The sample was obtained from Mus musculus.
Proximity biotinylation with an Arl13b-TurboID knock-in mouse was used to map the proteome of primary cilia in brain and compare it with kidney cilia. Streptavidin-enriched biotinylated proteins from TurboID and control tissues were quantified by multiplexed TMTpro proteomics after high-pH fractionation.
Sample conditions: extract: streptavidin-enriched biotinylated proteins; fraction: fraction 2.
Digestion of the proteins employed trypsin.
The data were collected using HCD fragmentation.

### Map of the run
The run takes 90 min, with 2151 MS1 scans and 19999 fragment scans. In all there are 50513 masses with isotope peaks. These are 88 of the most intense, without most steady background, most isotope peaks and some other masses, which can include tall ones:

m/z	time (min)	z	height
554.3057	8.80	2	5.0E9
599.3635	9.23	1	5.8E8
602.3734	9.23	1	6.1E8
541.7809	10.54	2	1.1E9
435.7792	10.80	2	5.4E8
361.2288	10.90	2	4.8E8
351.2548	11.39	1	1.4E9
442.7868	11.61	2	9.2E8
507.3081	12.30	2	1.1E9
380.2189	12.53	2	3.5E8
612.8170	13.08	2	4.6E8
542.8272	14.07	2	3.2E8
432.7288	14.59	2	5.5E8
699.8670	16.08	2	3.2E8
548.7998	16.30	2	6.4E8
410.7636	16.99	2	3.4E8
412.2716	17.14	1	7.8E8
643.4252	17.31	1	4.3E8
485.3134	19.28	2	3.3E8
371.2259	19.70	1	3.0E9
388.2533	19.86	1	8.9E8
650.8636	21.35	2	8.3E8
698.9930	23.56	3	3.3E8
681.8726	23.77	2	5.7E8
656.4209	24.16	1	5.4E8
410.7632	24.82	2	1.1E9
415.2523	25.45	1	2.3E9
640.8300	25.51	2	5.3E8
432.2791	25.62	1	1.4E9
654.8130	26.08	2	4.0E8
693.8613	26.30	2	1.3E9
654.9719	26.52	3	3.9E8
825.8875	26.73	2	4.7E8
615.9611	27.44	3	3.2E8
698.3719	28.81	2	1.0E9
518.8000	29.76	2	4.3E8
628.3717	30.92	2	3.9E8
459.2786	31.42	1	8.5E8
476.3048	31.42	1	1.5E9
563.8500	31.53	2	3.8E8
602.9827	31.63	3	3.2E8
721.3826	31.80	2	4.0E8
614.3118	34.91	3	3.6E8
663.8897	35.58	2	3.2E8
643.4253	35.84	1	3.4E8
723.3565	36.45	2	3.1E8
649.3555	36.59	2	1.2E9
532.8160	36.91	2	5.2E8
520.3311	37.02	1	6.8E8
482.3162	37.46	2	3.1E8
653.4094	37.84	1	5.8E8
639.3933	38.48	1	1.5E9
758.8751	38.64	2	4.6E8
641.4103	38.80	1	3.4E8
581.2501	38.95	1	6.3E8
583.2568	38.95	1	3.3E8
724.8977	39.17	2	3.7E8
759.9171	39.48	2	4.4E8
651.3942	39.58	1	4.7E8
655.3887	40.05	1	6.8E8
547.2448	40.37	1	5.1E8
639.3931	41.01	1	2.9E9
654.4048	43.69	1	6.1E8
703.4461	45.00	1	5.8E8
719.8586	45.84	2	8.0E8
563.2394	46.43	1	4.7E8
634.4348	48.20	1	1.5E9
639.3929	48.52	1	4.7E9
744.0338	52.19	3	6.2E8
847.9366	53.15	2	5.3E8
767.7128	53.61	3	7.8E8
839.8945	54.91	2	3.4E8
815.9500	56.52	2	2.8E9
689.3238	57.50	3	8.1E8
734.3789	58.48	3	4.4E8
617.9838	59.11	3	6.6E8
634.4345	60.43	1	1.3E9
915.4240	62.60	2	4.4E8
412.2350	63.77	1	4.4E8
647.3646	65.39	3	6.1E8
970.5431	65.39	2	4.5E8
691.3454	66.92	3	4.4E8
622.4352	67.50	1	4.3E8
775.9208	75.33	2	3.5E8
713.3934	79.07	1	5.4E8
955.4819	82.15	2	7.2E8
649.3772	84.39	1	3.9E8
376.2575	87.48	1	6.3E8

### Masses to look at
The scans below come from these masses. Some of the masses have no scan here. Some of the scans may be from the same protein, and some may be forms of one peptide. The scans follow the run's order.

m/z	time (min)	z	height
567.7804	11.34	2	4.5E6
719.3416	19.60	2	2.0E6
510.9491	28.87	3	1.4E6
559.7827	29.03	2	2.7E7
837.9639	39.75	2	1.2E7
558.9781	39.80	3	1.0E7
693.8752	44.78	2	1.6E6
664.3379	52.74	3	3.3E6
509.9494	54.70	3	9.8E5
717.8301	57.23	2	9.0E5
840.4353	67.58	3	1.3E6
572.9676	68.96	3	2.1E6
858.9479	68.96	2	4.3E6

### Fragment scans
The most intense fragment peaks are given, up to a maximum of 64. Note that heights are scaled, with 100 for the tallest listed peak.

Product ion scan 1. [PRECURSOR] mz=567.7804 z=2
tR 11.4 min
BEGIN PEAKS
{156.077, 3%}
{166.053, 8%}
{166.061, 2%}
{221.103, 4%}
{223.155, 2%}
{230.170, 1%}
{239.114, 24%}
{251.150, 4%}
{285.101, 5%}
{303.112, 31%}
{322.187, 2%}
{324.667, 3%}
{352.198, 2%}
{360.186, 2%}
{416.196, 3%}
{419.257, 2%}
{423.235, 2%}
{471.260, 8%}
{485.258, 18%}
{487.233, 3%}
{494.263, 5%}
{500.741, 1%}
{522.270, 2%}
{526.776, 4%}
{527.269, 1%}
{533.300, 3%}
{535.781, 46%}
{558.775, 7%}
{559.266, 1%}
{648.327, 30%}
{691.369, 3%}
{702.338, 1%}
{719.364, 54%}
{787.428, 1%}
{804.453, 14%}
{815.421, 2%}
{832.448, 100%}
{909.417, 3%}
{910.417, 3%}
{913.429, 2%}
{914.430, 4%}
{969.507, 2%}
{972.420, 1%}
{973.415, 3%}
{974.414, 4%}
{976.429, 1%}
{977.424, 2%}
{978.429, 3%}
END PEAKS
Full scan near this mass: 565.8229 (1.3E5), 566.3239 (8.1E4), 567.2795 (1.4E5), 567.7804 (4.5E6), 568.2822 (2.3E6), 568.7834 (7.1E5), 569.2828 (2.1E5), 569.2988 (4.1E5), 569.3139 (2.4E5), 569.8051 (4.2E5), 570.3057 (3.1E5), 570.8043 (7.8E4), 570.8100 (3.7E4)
Sequences that fit:
* [TMTpro]-NNDALHM[Oxidation] | very strong, 99%
Labelled peaks: b5 = 832.448; b4 = 719.364; precursor-64^2+ = 535.781; y2 = 303.112; b3 = 648.327; y2-64 = 239.114; b6^2+ = 485.258; a5 = 804.453; y1 = 166.053; precursor-18^2+ = 558.775; y2-18 = 285.101; internal LH = 251.150; y3 = 416.196; a4 = 691.369; b2 = 533.300; y4 = 487.233; b6 = 969.507; b1 = 419.257; b5-17 = 815.421; internal LH-28 = 223.155; y4-64 = 423.235; internal ALH = 322.187; y3-64 = 352.198; precursor-17^2+ = 559.266; b4-17 = 702.338

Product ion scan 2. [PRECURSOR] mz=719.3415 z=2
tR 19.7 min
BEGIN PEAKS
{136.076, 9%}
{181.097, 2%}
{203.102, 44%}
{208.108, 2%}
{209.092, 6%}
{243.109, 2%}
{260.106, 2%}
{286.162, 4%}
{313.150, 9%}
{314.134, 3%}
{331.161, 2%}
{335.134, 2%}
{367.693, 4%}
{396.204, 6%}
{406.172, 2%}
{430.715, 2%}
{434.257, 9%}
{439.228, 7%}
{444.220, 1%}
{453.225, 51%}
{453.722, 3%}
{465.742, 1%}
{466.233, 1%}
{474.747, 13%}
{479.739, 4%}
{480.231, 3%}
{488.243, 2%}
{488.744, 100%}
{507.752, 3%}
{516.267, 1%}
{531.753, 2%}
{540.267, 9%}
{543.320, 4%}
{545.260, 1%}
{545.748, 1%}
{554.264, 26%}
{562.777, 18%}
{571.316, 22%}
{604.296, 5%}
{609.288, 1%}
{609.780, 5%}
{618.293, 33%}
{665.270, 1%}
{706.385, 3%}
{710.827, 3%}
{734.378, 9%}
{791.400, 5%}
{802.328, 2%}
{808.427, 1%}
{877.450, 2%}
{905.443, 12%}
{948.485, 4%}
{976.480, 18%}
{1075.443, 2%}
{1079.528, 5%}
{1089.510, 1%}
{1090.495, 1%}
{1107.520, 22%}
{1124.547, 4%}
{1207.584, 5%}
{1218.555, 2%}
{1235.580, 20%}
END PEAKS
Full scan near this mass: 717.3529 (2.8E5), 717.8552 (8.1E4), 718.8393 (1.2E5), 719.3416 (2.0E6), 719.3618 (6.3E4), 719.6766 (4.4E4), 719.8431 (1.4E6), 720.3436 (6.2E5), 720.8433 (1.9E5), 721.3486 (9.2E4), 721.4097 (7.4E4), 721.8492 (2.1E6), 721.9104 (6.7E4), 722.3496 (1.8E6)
Sequences that fit:
* [TMTpro]-EHYGNAMQPS | very strong, 99%
Labelled peaks: b6^2+ = 488.744; b5^2+ = 453.225; y2 = 203.102; b8^2+ = 618.293; b7^2+ = 554.264; b7 = 1107.520; b2 = 571.316; b8 = 1235.580; b6 = 976.480; b5 = 905.443; b3 = 734.378; y3-18 = 313.150; b1 = 434.257; immonium Y = 136.076; a7 = 1079.528; b4 = 791.400; b8-17^2+ = 609.780; a8 = 1207.584; b6-18^2+ = 479.739; a2 = 543.320; a6 = 948.485; a3 = 706.385; b6-17^2+ = 480.231; precursor-17^2+ = 710.827; y3-17 = 314.134; internal YGN = 335.134; internal GNA = 243.109; internal YGNA = 406.172; internal MQ = 260.106; y3 = 331.161; b8-17 = 1218.555; a5 = 877.450; b8-18^2+ = 609.288; b5-18^2+ = 444.220; b7-18^2+ = 545.260; b7-17^2+ = 545.748; b7-18 = 1089.510; b7-17 = 1090.495

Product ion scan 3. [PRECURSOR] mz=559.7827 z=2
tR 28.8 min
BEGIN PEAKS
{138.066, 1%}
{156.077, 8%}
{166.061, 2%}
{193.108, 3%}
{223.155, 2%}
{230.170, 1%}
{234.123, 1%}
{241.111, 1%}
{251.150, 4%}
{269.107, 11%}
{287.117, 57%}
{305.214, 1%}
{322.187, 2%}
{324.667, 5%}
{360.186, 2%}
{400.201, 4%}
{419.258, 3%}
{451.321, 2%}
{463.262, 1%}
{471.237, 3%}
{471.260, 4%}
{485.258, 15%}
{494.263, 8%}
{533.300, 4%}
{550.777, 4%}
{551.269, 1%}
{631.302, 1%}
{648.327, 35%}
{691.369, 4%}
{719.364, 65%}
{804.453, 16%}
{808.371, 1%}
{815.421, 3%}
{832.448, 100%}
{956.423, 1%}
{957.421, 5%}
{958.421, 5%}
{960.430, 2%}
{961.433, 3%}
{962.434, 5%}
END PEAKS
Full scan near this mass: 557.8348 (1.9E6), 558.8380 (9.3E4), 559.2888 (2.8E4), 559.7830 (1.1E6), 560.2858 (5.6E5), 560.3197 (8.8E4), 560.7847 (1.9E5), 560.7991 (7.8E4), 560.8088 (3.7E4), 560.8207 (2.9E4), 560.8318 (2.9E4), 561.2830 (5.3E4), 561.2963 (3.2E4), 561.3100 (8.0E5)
Against scan 1, the neutral mass is about 16.00 Da lighter. Shared peaks include that scan's b1, b2, b3, b4, b5 and b6^2+. Moved by the same mass: scan 1's y2 to 287.117, y3 to 400.201, y4 to 471.237.
Sequences that fit:
* [TMTpro]-NNDALHM | very strong, 99%
Labelled peaks: b5 = 832.448; b4 = 719.364; y2 = 287.117; b3 = 648.327; a5 = 804.453; b6^2+ = 485.258; y2-18 = 269.107; precursor-18^2+ = 550.777; internal LH = 251.150; a4 = 691.369; y3 = 400.201; b2 = 533.300; y4 = 471.237; b1 = 419.258; b5-17 = 815.421; internal LH-28 = 223.155; internal ALH = 322.187; precursor-17^2+ = 551.269; b3-17 = 631.302; intact tag = 305.214

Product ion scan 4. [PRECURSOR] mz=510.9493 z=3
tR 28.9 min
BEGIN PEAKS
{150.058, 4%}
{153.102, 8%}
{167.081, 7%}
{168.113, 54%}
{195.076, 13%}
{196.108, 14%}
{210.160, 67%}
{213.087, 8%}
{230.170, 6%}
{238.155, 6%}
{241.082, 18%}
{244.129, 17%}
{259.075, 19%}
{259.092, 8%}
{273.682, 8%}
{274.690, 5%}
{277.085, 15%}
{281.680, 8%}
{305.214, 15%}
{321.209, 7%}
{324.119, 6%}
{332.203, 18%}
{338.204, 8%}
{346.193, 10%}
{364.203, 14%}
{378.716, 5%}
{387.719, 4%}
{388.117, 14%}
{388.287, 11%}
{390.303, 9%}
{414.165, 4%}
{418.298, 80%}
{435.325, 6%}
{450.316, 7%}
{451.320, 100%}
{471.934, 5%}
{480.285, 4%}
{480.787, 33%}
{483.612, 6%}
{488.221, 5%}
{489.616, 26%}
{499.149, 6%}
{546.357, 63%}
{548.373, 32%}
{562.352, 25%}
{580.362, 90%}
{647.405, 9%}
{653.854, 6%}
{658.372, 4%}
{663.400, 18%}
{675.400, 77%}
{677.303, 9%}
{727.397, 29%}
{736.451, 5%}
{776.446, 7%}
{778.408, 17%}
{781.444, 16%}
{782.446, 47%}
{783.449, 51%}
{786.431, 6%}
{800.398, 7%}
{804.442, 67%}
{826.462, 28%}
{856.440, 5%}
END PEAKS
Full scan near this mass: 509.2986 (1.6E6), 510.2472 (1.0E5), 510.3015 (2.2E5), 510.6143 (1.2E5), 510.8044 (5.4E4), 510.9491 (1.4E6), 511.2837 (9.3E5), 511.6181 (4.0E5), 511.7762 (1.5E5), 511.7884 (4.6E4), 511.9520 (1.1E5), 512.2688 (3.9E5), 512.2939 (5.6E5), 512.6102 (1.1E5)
Sequences that fit:
* [TMTpro]-IQEEM[Oxidation]EK[TMTpro] | very strong, 99%
Labelled peaks: y1 = 451.320; y2 = 580.362; b1 = 418.298; b3 = 675.400; b4 = 804.442; b2 = 546.357; y3 = 727.397; precursor-64^3+ = 489.616; y2-18 = 562.352; internal EM[Oxidation]-18 = 259.075; y3-64^2+ = 332.203; y3-64 = 663.400; internal EE-18 = 241.082; internal EM[Oxidation] = 277.085; intact tag = 305.214; y3^2+ = 364.203; a1 = 390.303; a3 = 647.405; y2-18^2+ = 281.680; internal EE = 259.092; a4 = 776.446; b4-18 = 786.431; y4 = 856.440; b3-17 = 658.372

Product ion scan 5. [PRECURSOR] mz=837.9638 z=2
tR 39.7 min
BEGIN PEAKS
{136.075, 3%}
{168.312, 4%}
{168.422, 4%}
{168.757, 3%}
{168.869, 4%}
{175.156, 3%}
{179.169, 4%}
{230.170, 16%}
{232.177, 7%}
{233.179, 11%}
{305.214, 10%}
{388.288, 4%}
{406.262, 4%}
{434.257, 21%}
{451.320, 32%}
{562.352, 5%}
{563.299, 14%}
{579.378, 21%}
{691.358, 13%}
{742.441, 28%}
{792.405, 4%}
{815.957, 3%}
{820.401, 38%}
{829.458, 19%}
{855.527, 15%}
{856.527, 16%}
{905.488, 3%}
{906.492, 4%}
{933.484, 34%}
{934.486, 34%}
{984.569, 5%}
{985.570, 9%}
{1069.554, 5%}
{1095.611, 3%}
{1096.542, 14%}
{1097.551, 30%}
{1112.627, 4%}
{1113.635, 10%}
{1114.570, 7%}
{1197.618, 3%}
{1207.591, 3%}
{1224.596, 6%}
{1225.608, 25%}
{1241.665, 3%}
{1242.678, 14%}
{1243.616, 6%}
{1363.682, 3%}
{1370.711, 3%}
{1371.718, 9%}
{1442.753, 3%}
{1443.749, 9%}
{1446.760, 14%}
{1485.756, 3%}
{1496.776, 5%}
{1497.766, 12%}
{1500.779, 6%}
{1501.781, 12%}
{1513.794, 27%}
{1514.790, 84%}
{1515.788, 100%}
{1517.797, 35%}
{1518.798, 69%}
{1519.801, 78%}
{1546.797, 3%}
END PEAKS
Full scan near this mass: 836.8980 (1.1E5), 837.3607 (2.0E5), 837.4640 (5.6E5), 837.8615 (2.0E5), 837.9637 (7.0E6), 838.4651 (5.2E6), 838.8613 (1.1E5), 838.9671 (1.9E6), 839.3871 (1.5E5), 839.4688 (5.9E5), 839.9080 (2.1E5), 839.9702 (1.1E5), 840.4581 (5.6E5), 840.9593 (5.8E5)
Sequences that fit:
* [TMTpro]-EEQELYQK[TMTpro] | very strong, 99%
Labelled peaks: b4 = 820.401; b5 13C = 934.486; b5 = 933.484; y1 = 451.320; y3 = 742.441; b1 = 434.257; y2 = 579.378; y4 13C = 856.527; y4 = 855.527; b2 = 563.299; b6 = 1096.542; b3 = 691.358; intact tag = 305.214; b7 = 1224.596; y2-17 = 562.352; y5 = 984.569; a4 = 792.405; a1 = 406.262; y6 = 1112.627; a5 = 905.488; y7 = 1241.665; immonium Y = 136.075

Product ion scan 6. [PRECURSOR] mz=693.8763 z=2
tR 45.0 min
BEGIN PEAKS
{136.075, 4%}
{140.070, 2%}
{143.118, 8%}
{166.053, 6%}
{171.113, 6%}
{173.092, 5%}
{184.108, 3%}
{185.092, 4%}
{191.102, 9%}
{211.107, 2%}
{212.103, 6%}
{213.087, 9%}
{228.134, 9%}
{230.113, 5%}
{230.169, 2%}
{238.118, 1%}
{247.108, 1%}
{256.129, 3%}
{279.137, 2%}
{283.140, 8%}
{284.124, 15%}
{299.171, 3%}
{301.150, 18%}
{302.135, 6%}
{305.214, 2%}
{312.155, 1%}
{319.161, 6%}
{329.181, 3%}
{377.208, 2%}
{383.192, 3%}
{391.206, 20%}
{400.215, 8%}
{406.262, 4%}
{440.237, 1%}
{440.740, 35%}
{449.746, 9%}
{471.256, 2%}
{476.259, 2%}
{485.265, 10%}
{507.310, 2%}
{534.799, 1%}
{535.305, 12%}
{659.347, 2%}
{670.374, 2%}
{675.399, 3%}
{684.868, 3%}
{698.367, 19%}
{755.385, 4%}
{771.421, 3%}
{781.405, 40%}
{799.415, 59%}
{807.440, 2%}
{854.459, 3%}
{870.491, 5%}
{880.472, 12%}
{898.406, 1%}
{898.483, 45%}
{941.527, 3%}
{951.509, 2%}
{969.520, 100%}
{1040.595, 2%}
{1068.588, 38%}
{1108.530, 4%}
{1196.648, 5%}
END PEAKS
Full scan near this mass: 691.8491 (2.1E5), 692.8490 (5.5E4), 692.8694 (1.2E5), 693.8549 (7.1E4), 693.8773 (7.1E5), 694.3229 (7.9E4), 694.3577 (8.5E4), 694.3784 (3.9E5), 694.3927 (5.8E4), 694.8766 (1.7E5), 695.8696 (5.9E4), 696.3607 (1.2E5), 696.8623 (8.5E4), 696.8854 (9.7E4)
Sequences that fit:
* [TMTpro]-TEYTVAVQTA | very strong, 99%
Labelled peaks: b6 = 969.520; b4 = 799.415; b5 = 898.483; b4-18 = 781.405; b7 = 1068.588; b3 = 698.367; y3-18 = 301.150; b2 = 535.305; b5-18 = 880.472; internal VQ = 228.134; y2 = 191.102; y4-18 = 400.215; internal VA-28 = 143.118; internal QT-18 = 212.103; y3 = 319.161; y3-17 = 302.135; internal VA = 171.113; b8 = 1196.648; y2-18 = 173.092; internal QT = 230.113; a5 = 870.491; b1 = 406.262; immonium Y = 136.075; precursor-18^2+ = 684.868; internal VQT = 329.181; internal AVQ = 299.171; a6 = 941.527; a4 = 771.421; a7 = 1040.595; b6-18 = 951.509; a3 = 670.374; y5-18 = 471.256; a2 = 507.310; intact tag = 305.214

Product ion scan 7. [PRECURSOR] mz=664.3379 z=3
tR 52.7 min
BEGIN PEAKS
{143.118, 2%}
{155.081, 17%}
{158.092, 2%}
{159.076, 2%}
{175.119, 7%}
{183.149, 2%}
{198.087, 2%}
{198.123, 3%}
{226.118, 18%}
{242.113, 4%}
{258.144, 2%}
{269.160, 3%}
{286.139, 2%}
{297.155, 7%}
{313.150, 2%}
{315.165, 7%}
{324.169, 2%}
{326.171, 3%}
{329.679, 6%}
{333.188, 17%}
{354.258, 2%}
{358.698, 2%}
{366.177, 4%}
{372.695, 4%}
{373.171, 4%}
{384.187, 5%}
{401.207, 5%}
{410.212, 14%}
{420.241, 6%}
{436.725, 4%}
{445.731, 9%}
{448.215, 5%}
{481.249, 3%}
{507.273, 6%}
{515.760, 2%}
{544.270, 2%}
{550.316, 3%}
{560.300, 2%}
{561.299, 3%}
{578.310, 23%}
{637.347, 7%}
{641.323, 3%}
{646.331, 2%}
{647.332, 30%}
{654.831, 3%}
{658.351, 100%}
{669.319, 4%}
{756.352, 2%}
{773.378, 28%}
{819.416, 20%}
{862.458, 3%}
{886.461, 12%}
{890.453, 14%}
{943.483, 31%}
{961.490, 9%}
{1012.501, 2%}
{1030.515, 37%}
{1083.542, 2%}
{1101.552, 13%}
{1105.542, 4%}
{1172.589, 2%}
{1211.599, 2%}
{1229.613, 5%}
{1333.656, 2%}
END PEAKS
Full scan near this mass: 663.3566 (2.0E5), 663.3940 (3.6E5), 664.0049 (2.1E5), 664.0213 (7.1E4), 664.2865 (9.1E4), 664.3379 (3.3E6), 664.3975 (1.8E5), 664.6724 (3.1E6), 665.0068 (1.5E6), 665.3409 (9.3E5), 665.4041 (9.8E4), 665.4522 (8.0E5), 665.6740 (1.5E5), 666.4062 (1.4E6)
Sequences that fit:
* [TMTpro]-DSASPGAASGLDPLDSAR | very strong, 99%
Labelled peaks: y6 = 658.351; y10 = 1030.515; y9 = 943.483; b4-18 = 647.332; y7 = 773.378; b3 = 578.310; b6 = 819.416; internal PGA = 226.118; internal PG = 155.081; y3 = 333.188; b7 = 890.453; y11 = 1101.552; y8 = 886.461; b8 = 961.490; y1 = 175.119; internal PGAA = 297.155; y6^2+ = 329.679; b1 = 420.241; b2 = 507.273; y4 = 448.215; y13 = 1229.613; internal PGAAS = 384.187; internal SGLD = 373.171; b10 = 1105.542; internal SPG = 242.113; y5 = 561.299; a7 = 862.458; y14-18^2+ = 654.831; a3 = 550.316; y6-17 = 641.323; internal LDP = 326.171; y5-17 = 544.270; internal GLD = 286.139; y12 = 1172.589; b3-18 = 560.300; y10^2+ = 515.760; internal ASPG = 313.150; b12 = 1333.656; y11-18 = 1083.542; internal SGL = 258.144; internal SA = 159.076; y10-18 = 1012.501; y1-17 = 158.092; y13-18 = 1211.599; y7-17 = 756.352

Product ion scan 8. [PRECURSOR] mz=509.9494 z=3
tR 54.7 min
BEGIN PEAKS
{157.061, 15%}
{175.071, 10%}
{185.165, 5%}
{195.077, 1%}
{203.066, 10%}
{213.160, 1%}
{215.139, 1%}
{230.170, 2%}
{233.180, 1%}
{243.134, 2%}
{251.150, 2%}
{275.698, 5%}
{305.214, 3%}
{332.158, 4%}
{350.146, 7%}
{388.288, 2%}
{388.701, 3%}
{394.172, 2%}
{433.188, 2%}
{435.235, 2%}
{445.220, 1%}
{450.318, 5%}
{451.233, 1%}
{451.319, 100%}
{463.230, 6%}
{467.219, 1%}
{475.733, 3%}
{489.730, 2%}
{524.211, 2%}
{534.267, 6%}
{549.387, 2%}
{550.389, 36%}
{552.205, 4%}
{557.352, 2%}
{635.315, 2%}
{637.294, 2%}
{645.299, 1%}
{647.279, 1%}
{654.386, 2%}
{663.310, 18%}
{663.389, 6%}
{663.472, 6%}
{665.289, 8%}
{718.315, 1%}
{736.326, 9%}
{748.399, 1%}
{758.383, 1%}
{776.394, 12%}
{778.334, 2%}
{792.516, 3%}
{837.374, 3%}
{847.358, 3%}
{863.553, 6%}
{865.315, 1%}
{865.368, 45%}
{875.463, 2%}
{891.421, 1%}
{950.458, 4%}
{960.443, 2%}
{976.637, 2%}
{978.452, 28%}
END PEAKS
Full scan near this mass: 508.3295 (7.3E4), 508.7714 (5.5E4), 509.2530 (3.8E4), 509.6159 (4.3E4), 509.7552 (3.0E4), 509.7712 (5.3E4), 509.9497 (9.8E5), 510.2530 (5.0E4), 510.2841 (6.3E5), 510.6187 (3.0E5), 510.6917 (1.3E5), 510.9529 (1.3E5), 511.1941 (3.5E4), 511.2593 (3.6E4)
Sequences that fit:
* SDPDHLAELVK[TMTpro] | very strong, 99%
Labelled peaks: y1 = 451.319; b8 = 865.368; y2 = 550.389; b9 = 978.452; internal PDHLAE = 663.310; b2 = 203.066; a2 = 175.071; b7 = 736.326; b6 = 665.289; internal PDH = 350.146; y3 = 663.472; y9^2+ = 663.389; internal PDHLA = 534.267; y5 = 863.553; internal PDHL = 463.230; y2^2+ = 275.698; internal LV-28 = 185.165; b5 = 552.205; a9 = 950.458; y4 = 792.516; a8 = 837.374; b8-18 = 847.358; intact tag = 305.214; b9-18 = 960.443; b8^2+ = 433.188; a6 = 637.294; y9-18^2+ = 654.386; internal HL = 251.150; internal EL = 243.134; a5 = 524.211; y7^2+ = 557.352; y6 = 976.637; b9^2+ = 489.730; internal EL-28 = 215.139; b6-18 = 647.279; internal LV = 213.160; b7-18 = 718.315; internal HLAE = 451.233

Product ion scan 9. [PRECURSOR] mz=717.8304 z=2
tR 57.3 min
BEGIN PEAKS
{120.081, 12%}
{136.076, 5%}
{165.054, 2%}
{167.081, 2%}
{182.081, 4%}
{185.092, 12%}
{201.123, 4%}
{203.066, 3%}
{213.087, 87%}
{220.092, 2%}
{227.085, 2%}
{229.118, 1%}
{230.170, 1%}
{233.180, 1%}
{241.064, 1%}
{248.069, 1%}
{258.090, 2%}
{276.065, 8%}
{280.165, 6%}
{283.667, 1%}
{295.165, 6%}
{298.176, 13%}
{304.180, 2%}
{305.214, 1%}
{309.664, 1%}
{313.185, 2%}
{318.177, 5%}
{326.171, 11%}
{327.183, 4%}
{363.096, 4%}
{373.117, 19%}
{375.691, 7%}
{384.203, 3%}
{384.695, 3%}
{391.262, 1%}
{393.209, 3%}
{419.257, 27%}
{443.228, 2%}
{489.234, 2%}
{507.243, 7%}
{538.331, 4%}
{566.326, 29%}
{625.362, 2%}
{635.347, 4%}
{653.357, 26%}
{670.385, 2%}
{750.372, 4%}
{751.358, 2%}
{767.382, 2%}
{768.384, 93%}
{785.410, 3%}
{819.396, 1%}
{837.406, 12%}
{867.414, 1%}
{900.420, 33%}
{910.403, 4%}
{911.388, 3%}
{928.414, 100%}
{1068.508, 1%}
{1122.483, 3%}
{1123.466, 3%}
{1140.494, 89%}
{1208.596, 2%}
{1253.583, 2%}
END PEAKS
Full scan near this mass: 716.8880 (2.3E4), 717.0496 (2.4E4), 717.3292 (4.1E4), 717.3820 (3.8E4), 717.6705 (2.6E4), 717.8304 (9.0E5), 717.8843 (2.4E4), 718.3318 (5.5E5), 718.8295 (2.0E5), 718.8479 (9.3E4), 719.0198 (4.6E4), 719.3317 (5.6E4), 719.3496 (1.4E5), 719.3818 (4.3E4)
Sequences that fit:
* [TMTpro]-NFSDC[Carbamidomethyl]PDIY | very strong, 99%
Labelled peaks: b5 = 928.414; b4 = 768.384; b7 = 1140.494; internal PD = 213.087; a5 = 900.420; b2 = 566.326; b1 = 419.257; b3 = 653.357; internal DC[Carbamidomethyl]P = 373.117; internal PD-28 = 185.092; immonium F = 120.081; internal PDI = 326.171; internal DC[Carbamidomethyl] = 276.065; y4 = 507.243; y2 = 295.165; immonium Y = 136.076; internal DI-28 = 201.123; y1 = 182.081; a2 = 538.331; b5-18 = 910.403; internal SDC[Carbamidomethyl] = 363.096; b4-18 = 750.372; b3-18 = 635.347; b7-18 = 1122.483; internal SD = 203.066; b5-17 = 911.388; b7-17 = 1123.466; y4-18 = 489.234; b8 = 1253.583; b4-17 = 751.358; internal C[Carbamidomethyl]P = 258.090; a3 = 625.362; intact tag = 305.214; internal DI = 229.118; internal DC[Carbamidomethyl]-28 = 248.069; a1 = 391.262

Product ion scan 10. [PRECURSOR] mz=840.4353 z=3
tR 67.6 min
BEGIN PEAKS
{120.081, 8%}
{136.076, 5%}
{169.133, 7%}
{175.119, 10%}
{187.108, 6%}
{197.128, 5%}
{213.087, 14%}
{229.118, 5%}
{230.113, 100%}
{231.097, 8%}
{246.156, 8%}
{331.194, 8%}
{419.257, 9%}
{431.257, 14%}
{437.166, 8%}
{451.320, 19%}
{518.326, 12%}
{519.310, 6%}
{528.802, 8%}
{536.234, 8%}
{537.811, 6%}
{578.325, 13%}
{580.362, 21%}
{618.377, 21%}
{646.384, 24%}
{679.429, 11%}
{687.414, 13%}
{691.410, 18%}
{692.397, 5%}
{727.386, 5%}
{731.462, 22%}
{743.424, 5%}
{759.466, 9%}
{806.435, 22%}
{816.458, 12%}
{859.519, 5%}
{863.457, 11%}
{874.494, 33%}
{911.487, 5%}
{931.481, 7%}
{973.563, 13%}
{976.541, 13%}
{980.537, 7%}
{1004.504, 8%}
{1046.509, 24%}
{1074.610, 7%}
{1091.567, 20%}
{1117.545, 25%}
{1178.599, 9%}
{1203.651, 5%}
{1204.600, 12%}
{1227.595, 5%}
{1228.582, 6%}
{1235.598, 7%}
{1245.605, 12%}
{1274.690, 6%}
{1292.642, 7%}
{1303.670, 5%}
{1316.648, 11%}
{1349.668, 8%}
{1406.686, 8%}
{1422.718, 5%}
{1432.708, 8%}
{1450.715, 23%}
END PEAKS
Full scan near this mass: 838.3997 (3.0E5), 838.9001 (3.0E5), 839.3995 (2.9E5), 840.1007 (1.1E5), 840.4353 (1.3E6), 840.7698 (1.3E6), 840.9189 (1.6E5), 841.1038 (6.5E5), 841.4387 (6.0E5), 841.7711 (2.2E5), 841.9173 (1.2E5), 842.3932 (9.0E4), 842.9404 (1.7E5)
Sequences that fit:
* [TMTpro]-NVQLDVTEAQADDEGGTLIAR | very strong, 99%
Labelled peaks: b5 = 874.494; y11 = 1117.545; y10 = 1046.509; b3 = 646.384; b6 = 973.563; y7 = 687.414; b2 = 518.326; y8 = 816.458; y12 = 1245.605; y13 = 1316.648; y1 = 175.119; b1 = 419.257; b4 = 759.466; y2 = 246.156; b7 = 1074.610; y9 = 931.481; y12-17 = 1228.582; b9 = 1274.690; b8 = 1203.651; y12-18 = 1227.595

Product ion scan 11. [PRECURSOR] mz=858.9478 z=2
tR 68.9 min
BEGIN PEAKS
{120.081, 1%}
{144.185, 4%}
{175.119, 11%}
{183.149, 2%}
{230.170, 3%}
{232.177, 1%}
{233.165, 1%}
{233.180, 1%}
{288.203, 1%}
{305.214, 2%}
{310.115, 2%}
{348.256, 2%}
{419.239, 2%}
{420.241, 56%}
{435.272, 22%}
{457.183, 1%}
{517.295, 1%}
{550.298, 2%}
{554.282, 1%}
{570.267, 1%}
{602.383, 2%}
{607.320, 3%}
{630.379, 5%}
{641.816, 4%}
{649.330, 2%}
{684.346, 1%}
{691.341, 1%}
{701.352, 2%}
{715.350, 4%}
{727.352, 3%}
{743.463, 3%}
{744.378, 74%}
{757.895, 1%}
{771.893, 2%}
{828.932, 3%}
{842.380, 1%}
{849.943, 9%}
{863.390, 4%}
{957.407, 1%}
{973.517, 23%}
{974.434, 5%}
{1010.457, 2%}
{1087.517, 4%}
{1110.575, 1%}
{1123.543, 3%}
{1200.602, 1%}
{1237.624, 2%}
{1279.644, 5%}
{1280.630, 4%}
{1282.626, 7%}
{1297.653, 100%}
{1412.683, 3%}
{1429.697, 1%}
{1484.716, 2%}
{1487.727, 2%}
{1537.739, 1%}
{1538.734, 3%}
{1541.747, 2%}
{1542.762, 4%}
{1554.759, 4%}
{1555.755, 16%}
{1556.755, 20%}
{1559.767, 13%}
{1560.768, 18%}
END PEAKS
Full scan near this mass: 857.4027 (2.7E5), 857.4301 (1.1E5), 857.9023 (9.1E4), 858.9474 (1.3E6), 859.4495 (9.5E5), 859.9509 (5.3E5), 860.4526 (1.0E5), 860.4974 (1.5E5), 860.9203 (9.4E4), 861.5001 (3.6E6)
Sequences that fit:
* [TMTpro]-DPLLDDHGDFIR | very strong, 99%
Labelled peaks: y11 = 1297.653; y6 = 744.378; b1 = 420.241; b6 = 973.517; y3 = 435.272; y1 = 175.119; precursor-18^2+ = 849.943; b9 = 1282.626; y8 = 974.434; y11-18 = 1279.644; b3 = 630.379; b9^2+ = 641.816; y9 = 1087.517; b10^2+ = 715.350; y11-17 = 1280.630; b4 = 743.463; y5 = 607.320; y6-17 = 727.352; b11^2+ = 771.893; y11^2+ = 649.330; a3 = 602.383; intact tag = 305.214; internal DHG = 310.115; y4 = 550.298; immonium F = 120.081; internal PLLDD = 554.282; b10 = 1429.697; y7-17 = 842.380; b7 = 1110.575; y2 = 288.203; internal PLLDDH = 691.341; y8-17 = 957.407; y10 = 1200.602; b2 = 517.295; internal HGDF = 457.183

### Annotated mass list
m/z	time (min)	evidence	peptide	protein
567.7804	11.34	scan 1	[TMTpro]-NNDALHM[Oxidation]	Myo6
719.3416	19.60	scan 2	[TMTpro]-EHYGNAMQPS	Phyhipl
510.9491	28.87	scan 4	[TMTpro]-IQEEM[Oxidation]EK[TMTpro]	Myo6
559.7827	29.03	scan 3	[TMTpro]-NNDALHM	Myo6
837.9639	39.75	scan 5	[TMTpro]-EEQELYQK[TMTpro]	Myo6
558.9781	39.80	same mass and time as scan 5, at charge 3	[TMTpro]-EEQELYQK[TMTpro]	Myo6
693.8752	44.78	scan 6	[TMTpro]-TEYTVAVQTA	Phyhipl
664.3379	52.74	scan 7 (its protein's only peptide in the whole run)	[TMTpro]-DSASPGAASGLDPLDSAR	Hcn2 (rests on one peptide)
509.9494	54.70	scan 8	SDPDHLAELVK[TMTpro]	Myo6
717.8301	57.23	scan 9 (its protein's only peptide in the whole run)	[TMTpro]-NFSDC[Carbamidomethyl]PDIY	Osbpl2 (rests on one peptide)
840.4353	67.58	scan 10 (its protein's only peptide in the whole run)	[TMTpro]-NVQLDVTEAQADDEGGTLIAR	Zfyve1 (rests on one peptide)
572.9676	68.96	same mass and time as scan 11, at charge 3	[TMTpro]-DPLLDDHGDFIR	Myo6
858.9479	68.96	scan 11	[TMTpro]-DPLLDDHGDFIR	Myo6

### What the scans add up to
- Scans 1, 3, 4, 5, 8 and 11: 5 peptides of Unconventional myosin-VI (Myo6, Q64331). These scans cover residues 308-319, 491-498, 597-603, 772-782 and 929-935 of its 1262 residues.
- Scans 2 and 6: 2 peptides of Phytanoyl-CoA hydroxylase-interacting protein-like (Phyhipl, Q8BGT8). These scans cover residues 127-136 and 199-208 of its 375 residues.